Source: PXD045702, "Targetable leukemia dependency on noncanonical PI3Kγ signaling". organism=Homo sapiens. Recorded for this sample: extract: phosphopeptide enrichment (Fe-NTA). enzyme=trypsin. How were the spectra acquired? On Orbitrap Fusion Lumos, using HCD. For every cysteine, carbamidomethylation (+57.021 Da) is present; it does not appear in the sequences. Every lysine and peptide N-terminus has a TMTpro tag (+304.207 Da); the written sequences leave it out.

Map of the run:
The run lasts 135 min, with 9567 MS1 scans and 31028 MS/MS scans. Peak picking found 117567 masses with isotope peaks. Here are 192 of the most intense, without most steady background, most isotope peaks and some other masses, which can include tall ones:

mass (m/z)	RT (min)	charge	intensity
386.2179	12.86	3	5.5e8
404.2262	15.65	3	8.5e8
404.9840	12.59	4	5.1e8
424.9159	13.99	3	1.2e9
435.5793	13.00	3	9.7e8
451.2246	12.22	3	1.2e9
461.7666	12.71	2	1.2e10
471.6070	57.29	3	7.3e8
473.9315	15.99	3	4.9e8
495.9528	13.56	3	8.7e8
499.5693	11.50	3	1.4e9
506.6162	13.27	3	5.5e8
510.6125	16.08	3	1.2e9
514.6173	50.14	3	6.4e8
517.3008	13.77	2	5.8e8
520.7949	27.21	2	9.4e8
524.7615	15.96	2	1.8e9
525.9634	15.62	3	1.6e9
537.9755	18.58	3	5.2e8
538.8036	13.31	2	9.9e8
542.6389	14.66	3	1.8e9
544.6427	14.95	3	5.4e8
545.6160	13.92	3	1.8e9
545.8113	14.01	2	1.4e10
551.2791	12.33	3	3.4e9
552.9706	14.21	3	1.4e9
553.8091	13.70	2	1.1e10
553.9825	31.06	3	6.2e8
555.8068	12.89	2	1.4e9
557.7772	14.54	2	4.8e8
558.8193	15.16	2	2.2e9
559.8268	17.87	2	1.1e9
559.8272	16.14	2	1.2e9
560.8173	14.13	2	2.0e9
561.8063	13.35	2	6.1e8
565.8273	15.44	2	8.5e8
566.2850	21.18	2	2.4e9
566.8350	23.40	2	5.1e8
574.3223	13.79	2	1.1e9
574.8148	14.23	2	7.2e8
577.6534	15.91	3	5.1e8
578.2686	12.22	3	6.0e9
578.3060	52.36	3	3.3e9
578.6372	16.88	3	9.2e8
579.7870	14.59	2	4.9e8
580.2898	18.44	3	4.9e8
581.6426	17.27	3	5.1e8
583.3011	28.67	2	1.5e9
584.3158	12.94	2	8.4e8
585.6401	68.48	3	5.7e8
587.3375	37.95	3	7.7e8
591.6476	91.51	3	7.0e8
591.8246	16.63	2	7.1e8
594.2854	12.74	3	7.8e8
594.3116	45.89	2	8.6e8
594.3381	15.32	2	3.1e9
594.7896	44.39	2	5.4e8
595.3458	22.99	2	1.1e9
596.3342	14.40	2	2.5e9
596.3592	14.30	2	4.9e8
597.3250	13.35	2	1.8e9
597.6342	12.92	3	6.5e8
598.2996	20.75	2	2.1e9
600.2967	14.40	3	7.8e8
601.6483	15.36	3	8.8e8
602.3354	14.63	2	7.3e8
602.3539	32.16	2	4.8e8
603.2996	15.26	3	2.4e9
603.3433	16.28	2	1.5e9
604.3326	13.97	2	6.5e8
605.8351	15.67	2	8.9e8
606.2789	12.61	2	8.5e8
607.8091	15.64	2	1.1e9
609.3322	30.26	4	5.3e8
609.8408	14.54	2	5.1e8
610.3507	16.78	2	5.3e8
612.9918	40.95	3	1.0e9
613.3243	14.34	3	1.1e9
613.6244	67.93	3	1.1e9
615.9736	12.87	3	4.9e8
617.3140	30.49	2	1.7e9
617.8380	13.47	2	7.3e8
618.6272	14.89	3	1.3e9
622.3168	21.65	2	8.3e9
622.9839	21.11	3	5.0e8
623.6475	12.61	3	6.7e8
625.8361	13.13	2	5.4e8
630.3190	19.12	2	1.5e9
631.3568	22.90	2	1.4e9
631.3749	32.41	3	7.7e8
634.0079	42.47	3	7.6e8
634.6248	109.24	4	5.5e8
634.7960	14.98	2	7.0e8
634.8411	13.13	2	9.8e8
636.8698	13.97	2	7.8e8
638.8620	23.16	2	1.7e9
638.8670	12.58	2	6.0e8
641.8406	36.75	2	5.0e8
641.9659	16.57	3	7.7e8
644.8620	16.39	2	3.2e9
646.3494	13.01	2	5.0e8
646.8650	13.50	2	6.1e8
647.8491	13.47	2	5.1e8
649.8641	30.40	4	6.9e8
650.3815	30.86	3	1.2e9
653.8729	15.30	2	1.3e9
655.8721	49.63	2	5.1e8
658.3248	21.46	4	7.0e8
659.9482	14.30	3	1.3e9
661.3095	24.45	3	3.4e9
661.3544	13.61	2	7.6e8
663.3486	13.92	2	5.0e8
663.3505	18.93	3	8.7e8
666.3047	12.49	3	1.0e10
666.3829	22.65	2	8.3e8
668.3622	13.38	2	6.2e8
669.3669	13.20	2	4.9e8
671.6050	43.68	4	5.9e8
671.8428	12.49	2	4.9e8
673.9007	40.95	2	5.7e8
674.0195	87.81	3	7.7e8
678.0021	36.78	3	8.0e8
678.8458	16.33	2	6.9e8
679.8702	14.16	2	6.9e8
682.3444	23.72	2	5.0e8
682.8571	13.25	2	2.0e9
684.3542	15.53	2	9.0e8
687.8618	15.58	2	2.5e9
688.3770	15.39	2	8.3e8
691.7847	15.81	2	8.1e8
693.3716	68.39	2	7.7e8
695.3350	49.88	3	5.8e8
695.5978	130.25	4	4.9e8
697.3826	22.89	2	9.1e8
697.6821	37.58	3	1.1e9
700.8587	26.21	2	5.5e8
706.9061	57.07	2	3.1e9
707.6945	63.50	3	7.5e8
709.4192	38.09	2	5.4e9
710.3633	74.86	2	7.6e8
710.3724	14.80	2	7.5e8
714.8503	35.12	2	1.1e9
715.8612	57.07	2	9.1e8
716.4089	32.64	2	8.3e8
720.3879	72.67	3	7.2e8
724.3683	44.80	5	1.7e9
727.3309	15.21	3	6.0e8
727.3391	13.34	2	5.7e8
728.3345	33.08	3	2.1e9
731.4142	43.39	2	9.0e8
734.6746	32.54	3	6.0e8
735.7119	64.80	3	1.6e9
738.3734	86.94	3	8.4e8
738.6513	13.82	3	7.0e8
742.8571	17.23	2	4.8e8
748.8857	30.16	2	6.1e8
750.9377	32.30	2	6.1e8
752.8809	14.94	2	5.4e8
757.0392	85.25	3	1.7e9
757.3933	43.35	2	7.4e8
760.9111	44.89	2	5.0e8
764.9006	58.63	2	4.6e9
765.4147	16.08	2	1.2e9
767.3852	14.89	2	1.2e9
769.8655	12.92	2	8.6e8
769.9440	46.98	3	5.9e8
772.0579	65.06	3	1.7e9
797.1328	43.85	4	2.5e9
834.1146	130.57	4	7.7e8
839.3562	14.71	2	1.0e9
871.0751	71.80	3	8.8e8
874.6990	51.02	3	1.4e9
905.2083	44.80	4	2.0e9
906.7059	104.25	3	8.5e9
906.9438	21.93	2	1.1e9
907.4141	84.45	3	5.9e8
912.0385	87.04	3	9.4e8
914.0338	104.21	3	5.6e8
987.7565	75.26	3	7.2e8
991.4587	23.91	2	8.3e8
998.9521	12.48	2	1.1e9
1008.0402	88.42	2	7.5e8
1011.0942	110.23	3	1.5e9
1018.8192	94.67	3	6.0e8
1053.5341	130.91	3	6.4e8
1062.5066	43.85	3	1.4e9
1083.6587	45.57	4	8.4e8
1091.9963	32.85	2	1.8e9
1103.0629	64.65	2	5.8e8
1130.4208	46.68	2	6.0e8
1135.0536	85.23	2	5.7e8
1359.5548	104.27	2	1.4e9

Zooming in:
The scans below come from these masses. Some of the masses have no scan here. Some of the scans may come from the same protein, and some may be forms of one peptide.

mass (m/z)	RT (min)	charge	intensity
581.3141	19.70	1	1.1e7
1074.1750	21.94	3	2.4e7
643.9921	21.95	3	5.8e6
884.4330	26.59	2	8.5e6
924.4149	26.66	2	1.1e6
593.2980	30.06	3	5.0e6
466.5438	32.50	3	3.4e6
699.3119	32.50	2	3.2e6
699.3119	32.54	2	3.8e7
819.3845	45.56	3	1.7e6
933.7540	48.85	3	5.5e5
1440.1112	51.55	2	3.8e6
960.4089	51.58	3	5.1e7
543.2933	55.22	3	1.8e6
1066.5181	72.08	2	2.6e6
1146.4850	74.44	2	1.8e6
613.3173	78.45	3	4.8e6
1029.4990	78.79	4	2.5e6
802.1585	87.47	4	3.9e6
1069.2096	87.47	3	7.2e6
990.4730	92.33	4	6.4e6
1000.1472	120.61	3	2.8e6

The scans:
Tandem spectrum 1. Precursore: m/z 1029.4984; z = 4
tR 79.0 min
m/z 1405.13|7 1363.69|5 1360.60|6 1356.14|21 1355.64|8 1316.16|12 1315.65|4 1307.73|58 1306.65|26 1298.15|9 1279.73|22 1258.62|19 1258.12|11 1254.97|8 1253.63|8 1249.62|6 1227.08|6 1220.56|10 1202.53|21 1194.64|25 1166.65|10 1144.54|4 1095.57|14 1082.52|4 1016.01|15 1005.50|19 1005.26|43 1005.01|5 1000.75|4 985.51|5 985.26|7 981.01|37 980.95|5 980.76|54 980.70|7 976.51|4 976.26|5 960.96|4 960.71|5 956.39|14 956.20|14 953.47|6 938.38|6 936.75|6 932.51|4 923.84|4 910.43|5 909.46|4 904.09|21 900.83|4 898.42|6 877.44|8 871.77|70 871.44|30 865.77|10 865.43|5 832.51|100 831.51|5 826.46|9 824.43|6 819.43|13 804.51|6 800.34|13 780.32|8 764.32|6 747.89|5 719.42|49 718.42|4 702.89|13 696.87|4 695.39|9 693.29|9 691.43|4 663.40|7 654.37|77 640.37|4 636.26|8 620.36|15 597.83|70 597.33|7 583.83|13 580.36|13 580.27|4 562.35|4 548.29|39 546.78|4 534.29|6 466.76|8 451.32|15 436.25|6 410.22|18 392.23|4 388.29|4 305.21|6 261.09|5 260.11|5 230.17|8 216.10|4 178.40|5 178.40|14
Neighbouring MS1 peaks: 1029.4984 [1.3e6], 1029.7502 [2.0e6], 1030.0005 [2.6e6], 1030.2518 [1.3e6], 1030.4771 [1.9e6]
Assignments: y1+ at 451.32, y2+ at 580.36, y3+ at 695.39, y4+ at 824.43, y5+ at 953.47, y6+ at 1082.52, y17+++ at 936.75, b4+ at 819.43, b4++ at 410.22, b5+ at 932.51, b5++ at 466.76, b6+ at 1095.57, b6++ at 548.29, b7+ at 1194.64, b7++ at 597.83, b8+ at 1307.73, b8++ at 654.37, b9++ at 702.89, y2-H2O+ at 562.35, y17-H3PO4++ at 1355.64, a7+ at 1166.65, a8+ at 1279.73, precursor-H3PO4++++ at 1005.01, internal-PPLQ at 436.25, cleaved tag at 305.21, y17-H3PO4++ isotope at 1356.14
Peptide: RENDLYVLPPLQEEEKHS[Phospho]S[Phospho]EEEDEK, probability 0.99
Source protein: DNA excision repair protein ERCC-5 (ERCC5, P28715)

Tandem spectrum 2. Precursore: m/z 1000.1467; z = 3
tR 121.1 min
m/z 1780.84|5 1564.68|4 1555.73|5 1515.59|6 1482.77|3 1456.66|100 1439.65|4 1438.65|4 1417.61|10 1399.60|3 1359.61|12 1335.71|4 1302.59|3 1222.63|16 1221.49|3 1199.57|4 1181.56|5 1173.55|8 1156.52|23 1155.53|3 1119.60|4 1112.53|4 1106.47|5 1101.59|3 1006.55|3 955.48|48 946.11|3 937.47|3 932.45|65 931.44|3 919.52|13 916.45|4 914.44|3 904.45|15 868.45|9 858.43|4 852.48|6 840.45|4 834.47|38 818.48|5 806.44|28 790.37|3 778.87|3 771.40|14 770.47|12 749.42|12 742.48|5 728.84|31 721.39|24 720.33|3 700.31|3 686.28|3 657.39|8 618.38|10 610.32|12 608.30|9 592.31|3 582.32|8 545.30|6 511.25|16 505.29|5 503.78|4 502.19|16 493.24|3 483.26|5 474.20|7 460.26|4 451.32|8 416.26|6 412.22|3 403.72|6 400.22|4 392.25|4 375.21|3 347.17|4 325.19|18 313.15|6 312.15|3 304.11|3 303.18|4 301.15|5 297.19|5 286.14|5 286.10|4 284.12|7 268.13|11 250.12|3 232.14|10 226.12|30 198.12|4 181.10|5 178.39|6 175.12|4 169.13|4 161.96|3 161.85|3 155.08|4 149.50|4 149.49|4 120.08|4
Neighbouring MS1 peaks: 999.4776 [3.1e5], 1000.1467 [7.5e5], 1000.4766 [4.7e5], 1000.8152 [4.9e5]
Assignments: y1+ at 175.12, y2+ at 232.14, y7+ at 806.44, y7++ at 403.72, y8+ at 919.52, y8++ at 460.26, y9+ at 1006.55, y9++ at 503.78, y16-H2O++ at 932.45, a1+ at 392.25
Peptide: DSGYIDCWDSERSDSLSPPRHGR as its M+2 isotope, probability 0.60
Source protein: LIM and calponin homology domains-containing protein 1 (LIMCH1, Q9UPQ0), if the peptide is right

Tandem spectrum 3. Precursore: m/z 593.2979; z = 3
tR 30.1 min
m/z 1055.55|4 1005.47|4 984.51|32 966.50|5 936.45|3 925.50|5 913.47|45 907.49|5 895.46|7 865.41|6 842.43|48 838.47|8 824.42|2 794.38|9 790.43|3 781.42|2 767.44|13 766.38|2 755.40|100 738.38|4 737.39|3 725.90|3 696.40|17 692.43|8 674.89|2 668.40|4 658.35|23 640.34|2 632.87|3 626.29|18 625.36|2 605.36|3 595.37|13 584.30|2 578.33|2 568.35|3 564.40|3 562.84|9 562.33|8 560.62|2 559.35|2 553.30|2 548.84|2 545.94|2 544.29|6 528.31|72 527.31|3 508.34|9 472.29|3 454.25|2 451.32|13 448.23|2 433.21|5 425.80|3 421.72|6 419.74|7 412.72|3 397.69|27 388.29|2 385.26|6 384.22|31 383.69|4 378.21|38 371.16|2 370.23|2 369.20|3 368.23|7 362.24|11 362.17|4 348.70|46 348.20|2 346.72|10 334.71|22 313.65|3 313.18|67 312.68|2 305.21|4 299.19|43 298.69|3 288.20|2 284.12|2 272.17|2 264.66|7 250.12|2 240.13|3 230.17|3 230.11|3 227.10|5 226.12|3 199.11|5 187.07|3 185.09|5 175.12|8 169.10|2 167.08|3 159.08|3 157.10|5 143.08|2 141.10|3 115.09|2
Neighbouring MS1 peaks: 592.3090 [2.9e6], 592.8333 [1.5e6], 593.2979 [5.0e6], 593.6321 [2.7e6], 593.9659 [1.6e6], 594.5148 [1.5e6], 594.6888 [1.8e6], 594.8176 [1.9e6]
Assignments: y1+ at 175.12, y2+ at 288.20, y3+ at 385.26, y4+ at 472.29, y6+ at 658.35, y7+ at 755.40, y7++ at 378.21, y8+ at 842.43, y8++ at 421.72, y9+ at 913.47, y10+ at 984.51, y11+ at 1055.55, b1+ at 362.24, b3+ at 626.29, b5+ at 794.38, b6+ at 865.41, b7+ at 936.45, y3-NH3+ at 368.23, y6-H2O+ at 640.34, y7-H2O+ at 737.39, y7-NH3+ at 738.38, y7-H2O++ at 369.20, y8-H2O+ at 824.42, y8-H2O++ at 412.72, y9-H2O+ at 895.46, y9-H2O++ at 448.23, y10-H2O+ at 966.50, b3-H3PO4+ at 528.31, b4-H3PO4+ at 625.36, b5-H3PO4+ at 696.40, b6-H3PO4+ at 767.44, b7-H3PO4+ at 838.47, b8-H3PO4+ at 925.50, b8-H2O+ at 1005.47, a5+ at 766.38, internal-AA-CO at 115.09, internal-PA-CO at 141.10, internal-AA at 143.08, internal-SP-CO at 157.10, internal-AS at 159.08, internal-SP-H2O at 167.08, internal-PA at 169.10, internal-SP at 185.09, internal-EG at 187.07, internal-PE-CO at 199.11, internal-PE at 227.10, internal-AAS at 230.11, internal-PAA at 240.13, internal-PEG at 284.12, internal-SPEG at 371.16, cleaved tag at 305.21
Peptide: GPS[Phospho]PAAASPEGSPLR, probability 0.99
Source protein: GEM-interacting protein (GMIP, Q9P107)

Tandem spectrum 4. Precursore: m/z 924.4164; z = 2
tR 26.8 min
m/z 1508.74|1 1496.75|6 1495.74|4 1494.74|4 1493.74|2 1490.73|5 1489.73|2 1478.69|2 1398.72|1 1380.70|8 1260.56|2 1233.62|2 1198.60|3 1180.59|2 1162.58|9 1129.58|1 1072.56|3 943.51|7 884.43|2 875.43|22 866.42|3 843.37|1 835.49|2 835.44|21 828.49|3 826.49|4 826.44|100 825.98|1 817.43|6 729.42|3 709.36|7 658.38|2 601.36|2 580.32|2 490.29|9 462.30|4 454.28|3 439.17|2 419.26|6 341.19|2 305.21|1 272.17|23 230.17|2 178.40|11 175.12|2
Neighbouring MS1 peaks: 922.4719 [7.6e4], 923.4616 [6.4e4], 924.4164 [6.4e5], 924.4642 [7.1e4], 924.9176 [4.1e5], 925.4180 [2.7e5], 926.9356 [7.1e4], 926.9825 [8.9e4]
Assignments: y1+ at 175.12, y2+ at 272.17, y3+ at 439.17, b1+ at 419.26, b2+ at 490.29, b4+ at 658.38, b5+ at 729.42, b6+ at 828.49, b7+ at 943.51, b8+ at 1072.56, b9+ at 1129.58, y3-H3PO4+ at 341.19, y4-H3PO4+ at 454.28, y12-H3PO4+ at 1260.56, b10-H3PO4+ at 1198.60, b12-H3PO4+ at 1478.69, a2+ at 462.30, precursor-H3PO4++ at 875.43, cleaved tag at 305.21
Peptide: NAPAAVDEGS[Phospho]IS[Phospho]PR, probability 0.99
Source protein: DNA excision repair protein ERCC-5 (ERCC5, P28715)

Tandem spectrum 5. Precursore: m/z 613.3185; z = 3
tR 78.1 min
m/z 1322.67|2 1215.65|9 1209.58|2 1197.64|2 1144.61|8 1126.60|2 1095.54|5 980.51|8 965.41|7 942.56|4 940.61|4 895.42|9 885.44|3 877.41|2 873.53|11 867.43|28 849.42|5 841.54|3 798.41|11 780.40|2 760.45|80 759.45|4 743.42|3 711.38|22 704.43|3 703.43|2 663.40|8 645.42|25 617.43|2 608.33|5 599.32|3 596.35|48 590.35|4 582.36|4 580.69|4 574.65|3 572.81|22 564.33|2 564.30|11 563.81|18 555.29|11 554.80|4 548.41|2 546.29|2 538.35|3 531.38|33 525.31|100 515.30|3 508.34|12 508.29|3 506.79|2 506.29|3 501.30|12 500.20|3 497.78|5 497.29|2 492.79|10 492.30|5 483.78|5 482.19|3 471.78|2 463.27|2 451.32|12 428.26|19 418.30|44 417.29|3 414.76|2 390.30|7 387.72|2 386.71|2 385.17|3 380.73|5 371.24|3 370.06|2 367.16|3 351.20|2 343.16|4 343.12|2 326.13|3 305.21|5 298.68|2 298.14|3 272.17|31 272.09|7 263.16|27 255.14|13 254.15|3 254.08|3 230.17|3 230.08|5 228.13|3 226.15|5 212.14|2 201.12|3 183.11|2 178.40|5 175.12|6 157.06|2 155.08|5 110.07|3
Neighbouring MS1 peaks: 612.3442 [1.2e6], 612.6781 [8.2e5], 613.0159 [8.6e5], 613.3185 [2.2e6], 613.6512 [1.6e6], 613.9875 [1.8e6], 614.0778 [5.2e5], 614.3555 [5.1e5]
Assignments: y1+ at 175.12, y2+ at 272.17, y3+ at 371.24, y4+ at 428.26, y5+ at 525.31, y5++ at 263.16, y6+ at 596.35, y6++ at 298.68, y7+ at 711.38, y8+ at 798.41, y9+ at 965.41, b1+ at 418.30, b2+ at 531.38, b3+ at 645.42, b4+ at 760.45, b5+ at 873.53, y2-NH3+ at 255.14, y5-NH3+ at 508.29, y8-H2O+ at 780.40, y9-H3PO4+ at 867.43, y10-H3PO4+ at 980.51, y11-H3PO4+ at 1095.54, y12-H3PO4+ at 1209.58, y13-H3PO4+ at 1322.67, b4-NH3+ at 743.42, b6-H3PO4+ at 942.56, b8-H3PO4+ at 1144.61, b9-H3PO4+ at 1215.65, a1+ at 390.30, a3+ at 617.43, internal-PG at 155.08, internal-LN at 228.13, internal-ND at 230.08, internal-PGV at 254.15, internal-LND at 343.16, internal-PGVP at 351.20, internal-S[Phospho]SD at 370.06, cleaved tag at 305.21
Peptide: ILNDLS[Phospho]SDAPGVPR, probability 0.98
Source protein: Isoform 2 of Cyclic AMP-responsive element-binding protein 1 (CREB1, P16220-1) (or a close relative)

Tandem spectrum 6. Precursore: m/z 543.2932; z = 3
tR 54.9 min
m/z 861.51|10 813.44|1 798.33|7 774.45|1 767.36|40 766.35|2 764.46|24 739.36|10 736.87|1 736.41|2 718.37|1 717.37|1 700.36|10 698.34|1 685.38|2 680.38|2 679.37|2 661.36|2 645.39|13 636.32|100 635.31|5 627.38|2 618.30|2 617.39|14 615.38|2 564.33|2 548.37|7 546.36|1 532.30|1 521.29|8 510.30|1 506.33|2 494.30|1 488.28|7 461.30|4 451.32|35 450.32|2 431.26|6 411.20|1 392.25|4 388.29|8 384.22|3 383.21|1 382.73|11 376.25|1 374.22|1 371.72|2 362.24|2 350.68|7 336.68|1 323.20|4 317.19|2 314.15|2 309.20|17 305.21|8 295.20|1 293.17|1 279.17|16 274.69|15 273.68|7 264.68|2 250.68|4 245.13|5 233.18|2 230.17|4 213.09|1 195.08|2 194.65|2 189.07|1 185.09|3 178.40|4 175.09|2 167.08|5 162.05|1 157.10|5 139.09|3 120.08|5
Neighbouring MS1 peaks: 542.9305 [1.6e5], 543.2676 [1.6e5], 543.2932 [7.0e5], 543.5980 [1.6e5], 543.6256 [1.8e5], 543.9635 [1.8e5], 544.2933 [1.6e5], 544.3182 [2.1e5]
Assignments: y1+ at 451.32, y2+ at 548.37, y2++ at 274.69, b2+ at 521.29, b3+ at 636.32, y3-H2O+ at 617.39, y3-H2O++ at 309.20, b3-H2O+ at 618.30, a1+ at 392.25, internal-SP-CO at 157.10, internal-SP-H2O at 167.08, internal-SP at 185.09, cleaved tag at 305.21
Peptide: DTDDIESPK, probability 0.25
Source protein: LIM and calponin homology domains-containing protein 1 (LIMCH1, Q9UPQ0), if the peptide is right

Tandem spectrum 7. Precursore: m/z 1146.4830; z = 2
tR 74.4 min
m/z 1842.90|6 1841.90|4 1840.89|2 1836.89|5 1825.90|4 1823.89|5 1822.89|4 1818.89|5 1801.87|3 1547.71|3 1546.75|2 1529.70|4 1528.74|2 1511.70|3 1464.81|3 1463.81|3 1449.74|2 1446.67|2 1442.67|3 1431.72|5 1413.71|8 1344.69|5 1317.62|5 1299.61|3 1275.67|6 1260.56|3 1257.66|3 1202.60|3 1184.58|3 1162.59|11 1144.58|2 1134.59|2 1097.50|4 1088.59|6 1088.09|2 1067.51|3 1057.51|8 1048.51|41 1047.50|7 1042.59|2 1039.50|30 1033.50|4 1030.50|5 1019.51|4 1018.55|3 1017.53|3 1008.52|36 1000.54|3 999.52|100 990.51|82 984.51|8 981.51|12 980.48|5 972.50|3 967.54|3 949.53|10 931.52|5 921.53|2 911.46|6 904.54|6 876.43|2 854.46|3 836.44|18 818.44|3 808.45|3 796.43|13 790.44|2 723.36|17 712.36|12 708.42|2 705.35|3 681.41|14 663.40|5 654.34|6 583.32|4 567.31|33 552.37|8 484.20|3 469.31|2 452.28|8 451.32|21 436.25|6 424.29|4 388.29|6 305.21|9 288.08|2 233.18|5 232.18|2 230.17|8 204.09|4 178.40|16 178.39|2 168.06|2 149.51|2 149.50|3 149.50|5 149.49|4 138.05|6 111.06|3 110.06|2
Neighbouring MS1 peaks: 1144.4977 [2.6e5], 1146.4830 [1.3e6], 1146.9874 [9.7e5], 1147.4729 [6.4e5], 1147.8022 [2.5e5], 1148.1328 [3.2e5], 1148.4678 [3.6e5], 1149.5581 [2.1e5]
Assignments: y1+ at 451.32, y2+ at 552.37, y3+ at 681.41, y4+ at 796.43, y5+ at 911.46, b1+ at 452.28, b2+ at 567.31, b3+ at 654.34, b6+ at 1047.50, y3-H2O+ at 663.40, y6-H3PO4+ at 980.48, y8-H3PO4+ at 1260.56, b4-H3PO4+ at 723.36, b5-H3PO4+ at 836.44, b6-H3PO4+ at 949.53, a1+ at 424.29, a6+ at 1019.51, precursor-H3PO4++ at 1097.50, cleaved tag at 305.21
Peptide: FDSS[Phospho]LLS[Phospho]S[Phospho]DDETK, probability 0.98
Source protein: DNA excision repair protein ERCC-5 (ERCC5, P28715)

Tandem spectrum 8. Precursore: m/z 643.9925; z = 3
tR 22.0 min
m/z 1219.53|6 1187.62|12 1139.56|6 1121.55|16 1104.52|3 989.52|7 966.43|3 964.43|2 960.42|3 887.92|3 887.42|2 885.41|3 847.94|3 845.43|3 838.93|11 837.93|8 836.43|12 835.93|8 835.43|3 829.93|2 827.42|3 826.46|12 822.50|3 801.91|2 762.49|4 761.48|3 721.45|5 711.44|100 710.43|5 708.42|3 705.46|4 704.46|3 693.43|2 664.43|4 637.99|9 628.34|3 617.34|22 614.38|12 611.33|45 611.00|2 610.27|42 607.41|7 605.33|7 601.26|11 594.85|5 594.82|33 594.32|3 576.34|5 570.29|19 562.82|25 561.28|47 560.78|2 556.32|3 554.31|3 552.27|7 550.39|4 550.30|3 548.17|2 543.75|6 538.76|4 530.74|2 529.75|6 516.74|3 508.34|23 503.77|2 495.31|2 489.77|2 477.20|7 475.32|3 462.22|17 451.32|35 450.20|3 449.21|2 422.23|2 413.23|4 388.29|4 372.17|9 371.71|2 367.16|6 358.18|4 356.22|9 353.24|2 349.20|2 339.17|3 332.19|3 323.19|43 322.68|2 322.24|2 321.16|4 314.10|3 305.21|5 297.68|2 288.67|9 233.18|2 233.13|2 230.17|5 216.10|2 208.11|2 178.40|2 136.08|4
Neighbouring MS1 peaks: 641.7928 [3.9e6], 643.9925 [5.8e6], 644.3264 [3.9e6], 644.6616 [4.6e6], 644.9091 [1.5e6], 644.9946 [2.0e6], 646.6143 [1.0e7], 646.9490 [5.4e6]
Assignments: y1+ at 451.32, y2+ at 614.38, y3+ at 711.44, y3++ at 356.22, y4+ at 826.46, y5+ at 989.52, y7+ at 1187.62, y7++ at 594.32, b2+ at 576.34, b2++ at 288.67, b3++ at 372.17, b7+ at 1219.53, b7++ at 610.27, y3-H2O+ at 693.43, b3-H3PO4++ at 323.19, b4-H3PO4++ at 371.71, b5-H3PO4++ at 422.23, b5-H2O++ at 462.22, b6-H3PO4++ at 503.77, b6-H2O++ at 543.75, b7-H3PO4+ at 1121.55, b7-H3PO4++ at 561.28, b7-H2O++ at 601.26, precursor-H3PO4+++ at 611.33, precursor-H2O+++ at 637.99, internal-PTYD at 477.20, Imm-Y at 136.08, cleaved tag at 305.21
Peptide: RDS[Phospho]PTYDPYK, probability 0.99
Source protein: CLK4-associating serine/arginine rich protein (CLASRP, Q8N2M8)

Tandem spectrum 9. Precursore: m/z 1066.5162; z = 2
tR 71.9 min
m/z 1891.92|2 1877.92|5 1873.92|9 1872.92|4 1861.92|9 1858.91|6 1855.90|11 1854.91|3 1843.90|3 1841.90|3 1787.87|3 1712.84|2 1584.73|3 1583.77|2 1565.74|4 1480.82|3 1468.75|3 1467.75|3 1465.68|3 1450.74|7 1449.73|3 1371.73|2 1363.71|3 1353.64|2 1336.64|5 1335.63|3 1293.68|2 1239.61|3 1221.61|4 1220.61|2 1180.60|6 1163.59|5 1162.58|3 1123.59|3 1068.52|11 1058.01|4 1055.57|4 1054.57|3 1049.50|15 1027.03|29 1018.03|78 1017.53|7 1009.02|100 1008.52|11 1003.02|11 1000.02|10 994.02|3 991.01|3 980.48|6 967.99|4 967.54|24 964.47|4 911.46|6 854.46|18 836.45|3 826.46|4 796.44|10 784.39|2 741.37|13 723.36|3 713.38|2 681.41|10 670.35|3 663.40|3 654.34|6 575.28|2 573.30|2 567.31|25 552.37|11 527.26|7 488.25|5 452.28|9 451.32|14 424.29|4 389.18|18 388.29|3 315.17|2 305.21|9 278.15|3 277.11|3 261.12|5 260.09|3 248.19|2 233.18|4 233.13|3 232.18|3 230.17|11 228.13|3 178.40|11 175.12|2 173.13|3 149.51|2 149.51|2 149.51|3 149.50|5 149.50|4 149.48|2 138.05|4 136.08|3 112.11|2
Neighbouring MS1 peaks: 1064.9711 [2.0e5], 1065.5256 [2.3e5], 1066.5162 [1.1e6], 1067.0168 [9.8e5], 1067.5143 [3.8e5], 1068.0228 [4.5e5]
Compared with scan 7, this peptide measures about 159.93 Da lighter. Shared peaks include scan 7's b1+, b2+, b3+, y1+, y2+, y3+, y4+ and y5+.
Assignments: y1+ at 451.32, y2+ at 552.37, y3+ at 681.41, y4+ at 796.44, y5+ at 911.46, b1+ at 452.28, b2+ at 567.31, b3+ at 654.34, b4+ at 741.37, b5+ at 854.46, b6+ at 967.54, b7+ at 1054.57, y3-H2O+ at 663.40, y6-H3PO4+ at 980.48, y8-H3PO4+ at 1180.60, y9-H3PO4+ at 1293.68, y11-H3PO4+ at 1467.75, b4-H2O+ at 723.36, b5-H2O+ at 836.45, b8-H3PO4+ at 1123.59, b10-H3PO4+ at 1353.64, a1+ at 424.29, a4+ at 713.38, a5+ at 826.46, precursor-H3PO4++ at 1017.53, precursor-NH3++ at 1058.01, cleaved tag at 305.21, y11-H3PO4+ isotope at 1468.75
Peptide: FDSSLLSS[Phospho]DDETK, probability 0.98
Source protein: DNA excision repair protein ERCC-5 (ERCC5, P28715)

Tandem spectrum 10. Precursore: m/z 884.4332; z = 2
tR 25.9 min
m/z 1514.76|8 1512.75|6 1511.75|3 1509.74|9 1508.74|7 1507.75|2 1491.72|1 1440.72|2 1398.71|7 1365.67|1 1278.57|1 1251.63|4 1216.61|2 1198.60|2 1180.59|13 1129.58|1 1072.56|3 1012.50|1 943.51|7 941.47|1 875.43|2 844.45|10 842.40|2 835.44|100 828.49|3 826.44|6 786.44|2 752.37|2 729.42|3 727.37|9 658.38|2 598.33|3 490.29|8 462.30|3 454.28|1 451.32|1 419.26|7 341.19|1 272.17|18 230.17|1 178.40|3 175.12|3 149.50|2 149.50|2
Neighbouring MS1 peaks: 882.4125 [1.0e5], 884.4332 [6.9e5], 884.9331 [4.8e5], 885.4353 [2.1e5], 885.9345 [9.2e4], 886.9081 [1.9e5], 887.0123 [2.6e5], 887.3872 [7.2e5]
Against scan 4, the neutral mass is about 79.97 Da lighter. Shared peaks include that scan's b4+, b5+, b6+, b7+, b8+, b9+, y1+ and y2+.
Assignments: y1+ at 175.12, y2+ at 272.17, y12+ at 1278.57, b1+ at 419.26, b2+ at 490.29, b4+ at 658.38, b5+ at 729.42, b6+ at 828.49, b7+ at 943.51, b8+ at 1072.56, b9+ at 1129.58, b10+ at 1216.61, y3-H3PO4+ at 341.19, y4-H3PO4+ at 454.28, y6-H3PO4+ at 598.33, y7-H3PO4+ at 727.37, y8-H3PO4+ at 842.40, y9-H3PO4+ at 941.47, y10-H3PO4+ at 1012.50, y12-H3PO4+ at 1180.59, y13-H3PO4+ at 1251.63, b10-H2O+ at 1198.60, b12-H3PO4+ at 1398.71, a2+ at 462.30, precursor-H3PO4++ at 835.44, precursor-H2O++ at 875.43
Peptide: NAPAAVDEGSIS[Phospho]PR, probability 0.99
Source protein: DNA excision repair protein ERCC-5 (ERCC5, P28715)

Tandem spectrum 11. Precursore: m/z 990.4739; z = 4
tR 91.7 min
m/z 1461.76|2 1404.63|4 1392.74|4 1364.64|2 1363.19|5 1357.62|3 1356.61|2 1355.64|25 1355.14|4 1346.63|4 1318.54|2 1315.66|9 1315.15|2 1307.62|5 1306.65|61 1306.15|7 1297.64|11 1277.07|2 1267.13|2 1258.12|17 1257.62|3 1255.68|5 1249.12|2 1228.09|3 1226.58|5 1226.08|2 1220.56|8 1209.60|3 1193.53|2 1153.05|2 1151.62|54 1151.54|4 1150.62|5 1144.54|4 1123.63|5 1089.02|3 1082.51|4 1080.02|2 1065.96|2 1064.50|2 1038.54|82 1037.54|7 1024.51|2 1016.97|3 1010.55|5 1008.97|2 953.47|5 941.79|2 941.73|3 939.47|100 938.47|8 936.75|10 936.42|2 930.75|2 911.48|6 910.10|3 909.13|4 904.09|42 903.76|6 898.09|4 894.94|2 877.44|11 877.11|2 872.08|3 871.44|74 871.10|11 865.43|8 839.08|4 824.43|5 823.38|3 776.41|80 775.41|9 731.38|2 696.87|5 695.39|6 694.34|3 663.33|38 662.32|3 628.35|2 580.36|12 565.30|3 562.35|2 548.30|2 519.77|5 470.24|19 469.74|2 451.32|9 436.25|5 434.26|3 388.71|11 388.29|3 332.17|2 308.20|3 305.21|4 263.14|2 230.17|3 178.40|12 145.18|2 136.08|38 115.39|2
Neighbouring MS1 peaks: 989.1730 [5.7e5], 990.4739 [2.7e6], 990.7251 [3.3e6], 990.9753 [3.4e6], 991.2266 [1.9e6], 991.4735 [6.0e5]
Relative to scan 1, this peptide measures about 156.10 Da lighter. Recurring here: that scan's y1+, y2+, y3+, y4+, y5+, y6+ and y17+++. Moved by the same mass: scan 1's b4+ to 663.33 (b3+ here), b5+ to 776.41 (b4+ here), b6+ to 939.47 (b5+ here), b7+ to 1038.54 (b6+ here), b8+ to 1151.62 (b7+ here).
Assignments: y1+ at 451.32, y2+ at 580.36, y3+ at 695.39, y4+ at 824.43, y5+ at 953.47, y6+ at 1082.51, y17++ at 1404.63, y17+++ at 936.75, b1+ at 434.26, b2+ at 548.30, b3+ at 663.33, b4+ at 776.41, b5+ at 939.47, b6+ at 1038.54, b7+ at 1151.62, y2-H2O+ at 562.35, y6-H2O+ at 1064.50, y7-H3PO4+ at 1151.54, y8-H3PO4+ at 1318.54, y11-H3PO4++ at 1008.97, y17-H3PO4++ at 1355.64, a5+ at 911.48, a6+ at 1010.55, a7+ at 1123.63, internal-YV at 263.14, internal-LPP at 308.20, internal-PPLQ at 436.25, internal-PPLQE at 565.30, internal-PPLQEE at 694.34, Imm-Y at 136.08, cleaved tag at 305.21
Peptide: ENDLYVLPPLQEEEKHS[Phospho]S[Phospho]EEEDEK, probability 0.99
Source protein: DNA excision repair protein ERCC-5 (ERCC5, P28715)

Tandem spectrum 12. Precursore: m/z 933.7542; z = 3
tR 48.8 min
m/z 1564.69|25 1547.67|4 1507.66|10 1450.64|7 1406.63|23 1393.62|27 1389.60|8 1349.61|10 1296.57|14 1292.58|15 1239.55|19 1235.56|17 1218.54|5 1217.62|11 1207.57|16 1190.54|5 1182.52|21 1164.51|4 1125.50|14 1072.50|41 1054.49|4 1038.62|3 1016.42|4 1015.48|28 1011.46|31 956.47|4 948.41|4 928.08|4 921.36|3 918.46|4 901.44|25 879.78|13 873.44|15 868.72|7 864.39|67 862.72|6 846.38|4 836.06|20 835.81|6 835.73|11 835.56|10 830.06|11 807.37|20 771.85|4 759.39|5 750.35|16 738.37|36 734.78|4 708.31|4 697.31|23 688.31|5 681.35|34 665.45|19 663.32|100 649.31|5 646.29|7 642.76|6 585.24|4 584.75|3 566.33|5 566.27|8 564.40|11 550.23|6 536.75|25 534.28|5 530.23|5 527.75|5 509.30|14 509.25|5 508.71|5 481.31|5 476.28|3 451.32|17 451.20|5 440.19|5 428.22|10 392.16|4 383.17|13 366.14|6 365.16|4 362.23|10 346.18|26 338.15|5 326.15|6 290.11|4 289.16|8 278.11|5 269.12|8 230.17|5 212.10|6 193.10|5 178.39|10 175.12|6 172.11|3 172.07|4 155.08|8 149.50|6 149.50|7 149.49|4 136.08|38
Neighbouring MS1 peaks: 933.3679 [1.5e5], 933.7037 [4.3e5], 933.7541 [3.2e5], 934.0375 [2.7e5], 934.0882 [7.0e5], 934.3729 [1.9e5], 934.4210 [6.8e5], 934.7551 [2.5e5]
Assignments: y1+ at 175.12, y3+ at 289.16, y4+ at 346.18, y5+ at 509.25, y6+ at 566.27, y7+ at 663.32, y8+ at 750.35, y9+ at 807.37, y10+ at 864.39, y11+ at 1011.46, y12+ at 1125.50, y13+ at 1182.52, y14+ at 1239.55, y15+ at 1296.57, y16+ at 1393.62, y16++ at 697.31, y17+ at 1450.64, y18+ at 1507.66, y19+ at 1564.69, b1+ at 362.23, b2+ at 509.30, b3+ at 566.33, b4+ at 681.35, b5+ at 738.37, b6+ at 901.44, b7+ at 1015.48, b8+ at 1072.50, b9+ at 1235.56, b10+ at 1292.58, b11+ at 1349.61, b12+ at 1406.63, y7-NH3+ at 646.29, y10-H2O+ at 846.38, y13-H2O+ at 1164.51, y16-H2O++ at 688.31, y19-NH3+ at 1547.67, b8-H2O+ at 1054.49, b9-NH3+ at 1218.54, b12-NH3+ at 1389.60, a2+ at 481.31, a6+ at 873.44, a9+ at 1207.57, precursor-NH3+++ at 928.08, internal-GP at 155.08, internal-NG at 172.07, internal-GGP at 212.10, internal-GGGP at 269.12, internal-YN at 278.11, internal-PGGGN at 383.17, internal-GYNG at 392.16, internal-PGGGNF at 530.23, Imm-Y at 136.08
Peptide: GFGDGYNGYGGGPGGGNFGGSPGYGGGR, probability 0.99
Source protein: Heterogeneous nuclear ribonucleoproteins A2/B1 (HNRNPA2B1, P22626)

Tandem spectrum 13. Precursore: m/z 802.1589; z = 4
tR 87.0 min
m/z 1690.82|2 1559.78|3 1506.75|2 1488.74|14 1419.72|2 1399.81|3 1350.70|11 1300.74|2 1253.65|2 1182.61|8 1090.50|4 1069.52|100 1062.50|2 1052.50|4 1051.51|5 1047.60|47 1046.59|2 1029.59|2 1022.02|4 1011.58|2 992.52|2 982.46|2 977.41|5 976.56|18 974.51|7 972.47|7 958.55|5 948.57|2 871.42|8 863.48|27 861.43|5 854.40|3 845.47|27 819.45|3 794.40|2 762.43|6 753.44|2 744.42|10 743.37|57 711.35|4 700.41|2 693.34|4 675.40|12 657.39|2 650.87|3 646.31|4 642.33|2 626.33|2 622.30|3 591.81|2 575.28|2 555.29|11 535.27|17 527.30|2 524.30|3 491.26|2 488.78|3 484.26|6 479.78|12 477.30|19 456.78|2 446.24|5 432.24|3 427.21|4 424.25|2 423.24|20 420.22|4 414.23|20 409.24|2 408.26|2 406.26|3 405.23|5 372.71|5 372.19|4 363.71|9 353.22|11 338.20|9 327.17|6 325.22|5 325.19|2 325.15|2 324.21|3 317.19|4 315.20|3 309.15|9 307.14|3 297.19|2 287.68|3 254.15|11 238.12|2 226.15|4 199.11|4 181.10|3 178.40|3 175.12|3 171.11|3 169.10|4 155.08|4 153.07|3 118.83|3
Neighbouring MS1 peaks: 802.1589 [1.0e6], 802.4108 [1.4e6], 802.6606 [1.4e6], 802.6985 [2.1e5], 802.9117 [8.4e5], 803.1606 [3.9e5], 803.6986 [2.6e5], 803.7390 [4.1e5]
Assignments: y1+ at 175.12, y3+ at 317.19, y4+ at 446.24, y5+ at 575.28, y6+ at 646.31, y7+ at 743.37, y7++ at 372.19, y8+ at 871.42, y9+ at 972.47, y10+ at 1069.52, y10++ at 535.27, y11+ at 1182.61, y11++ at 591.81, y12+ at 1253.65, y13+ at 1350.70, b1+ at 406.26, b2+ at 477.30, b4+ at 675.40, b5+ at 762.43, b6+ at 863.48, b7+ at 976.56, b8+ at 1047.60, b11+ at 1300.74, b12+ at 1399.81, y8-NH3+ at 854.40, y8-H2O++ at 427.21, y10-H2O+ at 1051.51, y10-NH3+ at 1052.50, y14-H3PO4+ at 1419.72, y15-H3PO4+ at 1506.75, b4-H2O+ at 657.39, b5-H2O+ at 744.42, b6-H2O+ at 845.47, b7-H2O+ at 958.55, b8-H2O+ at 1029.59, a7+ at 948.57, internal-PG at 155.08, internal-AP at 169.10, internal-PT-CO at 171.11, internal-PT-H2O at 181.10, internal-PT at 199.11, internal-PGV at 254.15, internal-PTQ-H2O at 309.15, internal-APGV at 325.19, internal-PTQ at 327.17, internal-PGVV at 353.22, internal-PGVVM at 484.26, internal-PGVVMA at 555.29
Peptide: TAPTSTIAPGVVMASS[Phospho]PALPTQPAEEAAR, probability 0.85 / TAPTSTIAPGVVMAS[Phospho]SPALPTQPAEEAAR, probability 0.10
Too few site-determining ions to place the modification firmly.
Source protein: Isoform 2 of Cyclic AMP-responsive element-binding protein 1 (CREB1, P16220-1) (or a close relative)

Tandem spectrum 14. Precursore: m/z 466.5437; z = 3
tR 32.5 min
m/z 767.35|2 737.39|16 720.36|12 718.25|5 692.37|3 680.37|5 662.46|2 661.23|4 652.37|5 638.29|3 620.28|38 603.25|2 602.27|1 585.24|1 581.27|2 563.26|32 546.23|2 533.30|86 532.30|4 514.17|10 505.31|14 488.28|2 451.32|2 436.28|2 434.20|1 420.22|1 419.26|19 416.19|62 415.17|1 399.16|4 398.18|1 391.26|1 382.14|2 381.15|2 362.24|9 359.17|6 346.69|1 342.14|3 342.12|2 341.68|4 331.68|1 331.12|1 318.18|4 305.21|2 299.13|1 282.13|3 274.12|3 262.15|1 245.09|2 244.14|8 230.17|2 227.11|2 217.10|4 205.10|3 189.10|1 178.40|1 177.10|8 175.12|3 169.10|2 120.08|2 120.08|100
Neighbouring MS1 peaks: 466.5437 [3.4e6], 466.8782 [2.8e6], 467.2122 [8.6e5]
Assignments: y1+ at 175.12, y2+ at 342.12, y4+ at 514.17, y5+ at 661.23, y5++ at 331.12, y6+ at 718.25, b1+ at 362.24, b2+ at 419.26, b3+ at 533.30, b4+ at 680.37, b5+ at 737.39, y2-H3PO4+ at 244.14, y3-H3PO4+ at 359.17, y4-H3PO4+ at 416.19, y5-H3PO4+ at 563.26, y5-H3PO4++ at 282.13, y6-H3PO4+ at 620.28, y7-H3PO4+ at 767.35, b5-NH3+ at 720.36, a2+ at 391.26, a3+ at 505.31, a4+ at 652.37, internal-FG-CO at 177.10, internal-FG at 205.10, Imm-F at 120.08, cleaved tag at 305.21
Peptide: GGNFGFGDS[Phospho]R, probability 0.99
Source protein: Heterogeneous nuclear ribonucleoproteins A2/B1 (HNRNPA2B1, P22626)

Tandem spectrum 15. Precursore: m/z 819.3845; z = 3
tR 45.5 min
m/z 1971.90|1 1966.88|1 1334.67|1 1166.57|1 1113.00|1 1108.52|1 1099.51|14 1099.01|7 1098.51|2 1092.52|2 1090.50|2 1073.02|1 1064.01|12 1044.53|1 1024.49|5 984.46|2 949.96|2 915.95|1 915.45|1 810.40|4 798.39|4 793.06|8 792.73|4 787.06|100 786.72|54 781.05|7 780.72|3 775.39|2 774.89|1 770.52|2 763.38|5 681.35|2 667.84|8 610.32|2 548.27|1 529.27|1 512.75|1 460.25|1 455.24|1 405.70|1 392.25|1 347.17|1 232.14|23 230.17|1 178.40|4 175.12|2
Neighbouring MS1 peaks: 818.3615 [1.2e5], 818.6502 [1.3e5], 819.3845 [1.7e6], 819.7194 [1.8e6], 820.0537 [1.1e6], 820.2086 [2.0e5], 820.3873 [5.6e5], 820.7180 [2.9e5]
Assignments: y1+ at 175.12, y2+ at 232.14, y3+ at 347.17, y4+ at 460.25, b1+ at 392.25, b3+ at 610.32, b4+ at 681.35, b5+ at 810.40, b7+ at 1024.49, b9+ at 1166.57, b13++ at 798.39, b15++ at 915.45, b18++ at 1113.00, y5-H3PO4+ at 529.27, y7-H3PO4+ at 763.38, y13-H3PO4+ at 1334.67, y13-H3PO4++ at 667.84, y15-H3PO4++ at 774.89, b16-H3PO4++ at 949.96, b18-H3PO4++ at 1064.01, precursor-H3PO4+++ at 786.72, y15-H3PO4++ isotope at 775.39, precursor-H3PO4+++ isotope at 787.06, b15++ isotope at 915.95
Peptide: SSMAEVDAAMAARPHS[Phospho]IDGR, probability 0.99
Source protein: Heterogeneous nuclear ribonucleoproteins A2/B1 (HNRNPA2B1, P22626)

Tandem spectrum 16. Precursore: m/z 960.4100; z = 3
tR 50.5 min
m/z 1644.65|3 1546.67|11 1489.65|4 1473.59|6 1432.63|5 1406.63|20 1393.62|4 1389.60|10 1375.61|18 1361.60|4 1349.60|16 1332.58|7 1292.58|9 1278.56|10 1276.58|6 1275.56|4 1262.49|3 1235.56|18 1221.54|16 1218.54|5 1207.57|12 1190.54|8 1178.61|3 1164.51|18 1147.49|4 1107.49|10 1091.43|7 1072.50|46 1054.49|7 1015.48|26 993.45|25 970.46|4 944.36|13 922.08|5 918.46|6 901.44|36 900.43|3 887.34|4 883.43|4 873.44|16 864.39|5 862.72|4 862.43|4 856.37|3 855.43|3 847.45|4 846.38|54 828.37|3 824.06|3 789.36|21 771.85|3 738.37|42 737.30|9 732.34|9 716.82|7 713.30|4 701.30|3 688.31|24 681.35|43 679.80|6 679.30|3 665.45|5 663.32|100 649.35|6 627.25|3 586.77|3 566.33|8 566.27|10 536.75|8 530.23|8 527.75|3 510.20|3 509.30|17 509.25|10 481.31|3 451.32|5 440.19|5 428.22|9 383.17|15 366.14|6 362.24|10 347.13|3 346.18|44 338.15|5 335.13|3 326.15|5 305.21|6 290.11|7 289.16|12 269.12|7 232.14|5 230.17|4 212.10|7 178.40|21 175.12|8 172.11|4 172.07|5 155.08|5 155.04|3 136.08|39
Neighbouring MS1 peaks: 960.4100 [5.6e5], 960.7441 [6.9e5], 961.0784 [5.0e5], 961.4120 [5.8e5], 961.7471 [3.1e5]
Against scan 12, the neutral mass is about 79.97 Da heavier. The peaks in common include scan 12's b11+, b12+, y1+, y3+, y4+, y5+, y6+ and y7+. Moved by the same mass: scan 12's y9+ to 887.34, y10+ to 944.36, y11+ to 1091.43, y13+ to 1262.49, y16+ to 1473.59.
Assignments: y1+ at 175.12, y2+ at 232.14, y3+ at 289.16, y4+ at 346.18, y5+ at 509.25, y6+ at 566.27, y7+ at 663.32, y9+ at 887.34, y10+ at 944.36, y11+ at 1091.43, y13+ at 1262.49, y16+ at 1473.59, y16++ at 737.30, y19+ at 1644.65, b1+ at 362.24, b2+ at 509.30, b3+ at 566.33, b4+ at 681.35, b5+ at 738.37, b6+ at 901.44, b7+ at 1015.48, b8+ at 1072.50, b9+ at 1235.56, b10+ at 1292.58, b11+ at 1349.60, b12+ at 1406.63, y8-H3PO4+ at 732.34, y9-H3PO4+ at 789.36, y10-H3PO4+ at 846.38, y11-H3PO4+ at 993.45, y12-H3PO4+ at 1107.49, y13-H3PO4+ at 1164.51, y14-H3PO4+ at 1221.54, y15-H3PO4+ at 1278.56, y16-H3PO4+ at 1375.61, y16-H3PO4++ at 688.31, y17-H3PO4+ at 1432.63, y17-H3PO4++ at 716.82, y18-H3PO4+ at 1489.65, y19-H3PO4+ at 1546.67, b6-H2O+ at 883.43, b8-H2O+ at 1054.49, b9-NH3+ at 1218.54, b10-NH3+ at 1275.56, b11-NH3+ at 1332.58, b12-NH3+ at 1389.60, a2+ at 481.31, a6+ at 873.44, a9+ at 1207.57, internal-GP at 155.08, internal-NG at 172.07, internal-GGP at 212.10, internal-GGGP at 269.12, internal-GYN at 335.13, internal-PGGGN at 383.17, internal-PGGGNF at 530.23, Imm-Y at 136.08, cleaved tag at 305.21
Peptide: GFGDGYNGYGGGPGGGNFGGS[Phospho]PGYGGGR, probability 0.99
Source protein: Heterogeneous nuclear ribonucleoproteins A2/B1 (HNRNPA2B1, P22626)

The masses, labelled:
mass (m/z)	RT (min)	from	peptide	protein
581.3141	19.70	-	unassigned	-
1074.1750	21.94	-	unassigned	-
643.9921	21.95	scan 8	RDS[Phospho]PTYDPYK	CLASRP
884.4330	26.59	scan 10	NAPAAVDEGSIS[Phospho]PR	ERCC5
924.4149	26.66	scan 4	NAPAAVDEGS[Phospho]IS[Phospho]PR	ERCC5
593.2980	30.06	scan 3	GPS[Phospho]PAAASPEGSPLR	GMIP
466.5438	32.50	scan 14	GGNFGFGDS[Phospho]R	HNRNPA2B1
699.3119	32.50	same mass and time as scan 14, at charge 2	GGNFGFGDS[Phospho]R	HNRNPA2B1
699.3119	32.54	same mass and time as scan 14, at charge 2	GGNFGFGDS[Phospho]R	HNRNPA2B1
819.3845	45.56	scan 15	SSMAEVDAAMAARPHS[Phospho]IDGR	HNRNPA2B1
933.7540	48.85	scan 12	GFGDGYNGYGGGPGGGNFGGSPGYGGGR	HNRNPA2B1
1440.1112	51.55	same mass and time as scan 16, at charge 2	GFGDGYNGYGGGPGGGNFGGS[Phospho]PGYGGGR	HNRNPA2B1
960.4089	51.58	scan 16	GFGDGYNGYGGGPGGGNFGGS[Phospho]PGYGGGR	HNRNPA2B1
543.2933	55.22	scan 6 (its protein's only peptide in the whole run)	DTDDIESPK (only a guess)	LIMCH1, if the peptide is right (rests on one peptide)
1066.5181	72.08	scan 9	FDSSLLSS[Phospho]DDETK	ERCC5
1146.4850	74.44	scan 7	FDSS[Phospho]LLS[Phospho]S[Phospho]DDETK	ERCC5
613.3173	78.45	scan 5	ILNDLS[Phospho]SDAPGVPR	CREB1 (or a close relative)
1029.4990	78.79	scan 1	RENDLYVLPPLQEEEKHS[Phospho]S[Phospho]EEEDEK	ERCC5
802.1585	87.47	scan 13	TAPTSTIAPGVVMASS[Phospho]PALPTQPAEEAAR (site uncertain)	CREB1 (or a close relative)
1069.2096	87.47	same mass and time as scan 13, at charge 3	TAPTSTIAPGVVMASS[Phospho]PALPTQPAEEAAR (site uncertain)	CREB1 (or a close relative)
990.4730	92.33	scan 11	ENDLYVLPPLQEEEKHS[Phospho]S[Phospho]EEEDEK	ERCC5
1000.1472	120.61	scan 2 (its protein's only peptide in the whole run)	DSGYIDCWDSERSDSLSPPRHGR as its M+2 isotope (uncertain)	LIMCH1, if the peptide is right (rests on one peptide)

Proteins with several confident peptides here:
- Scans 1, 4, 7, 9, 10 and 11: 4 peptides of DNA excision repair protein ERCC-5 (ERCC5, P28715). These scans cover residues 139-163, 373-386 and 556-568 of its 1186 residues.
- Scans 5 and 13: 2 peptides of Isoform 2 of Cyclic AMP-responsive element-binding protein 1 (CREB1, P16220-1). These scans cover residues 137-150 and 256-284 of its 341 residues. Each could also come from a close relative.
- Scans 12, 14, 15 and 16: 3 peptides of Heterogeneous nuclear ribonucleoproteins A2/B1 (HNRNPA2B1, P22626). These scans cover residues 70-89, 204-213 and 239-266 of its 353 residues.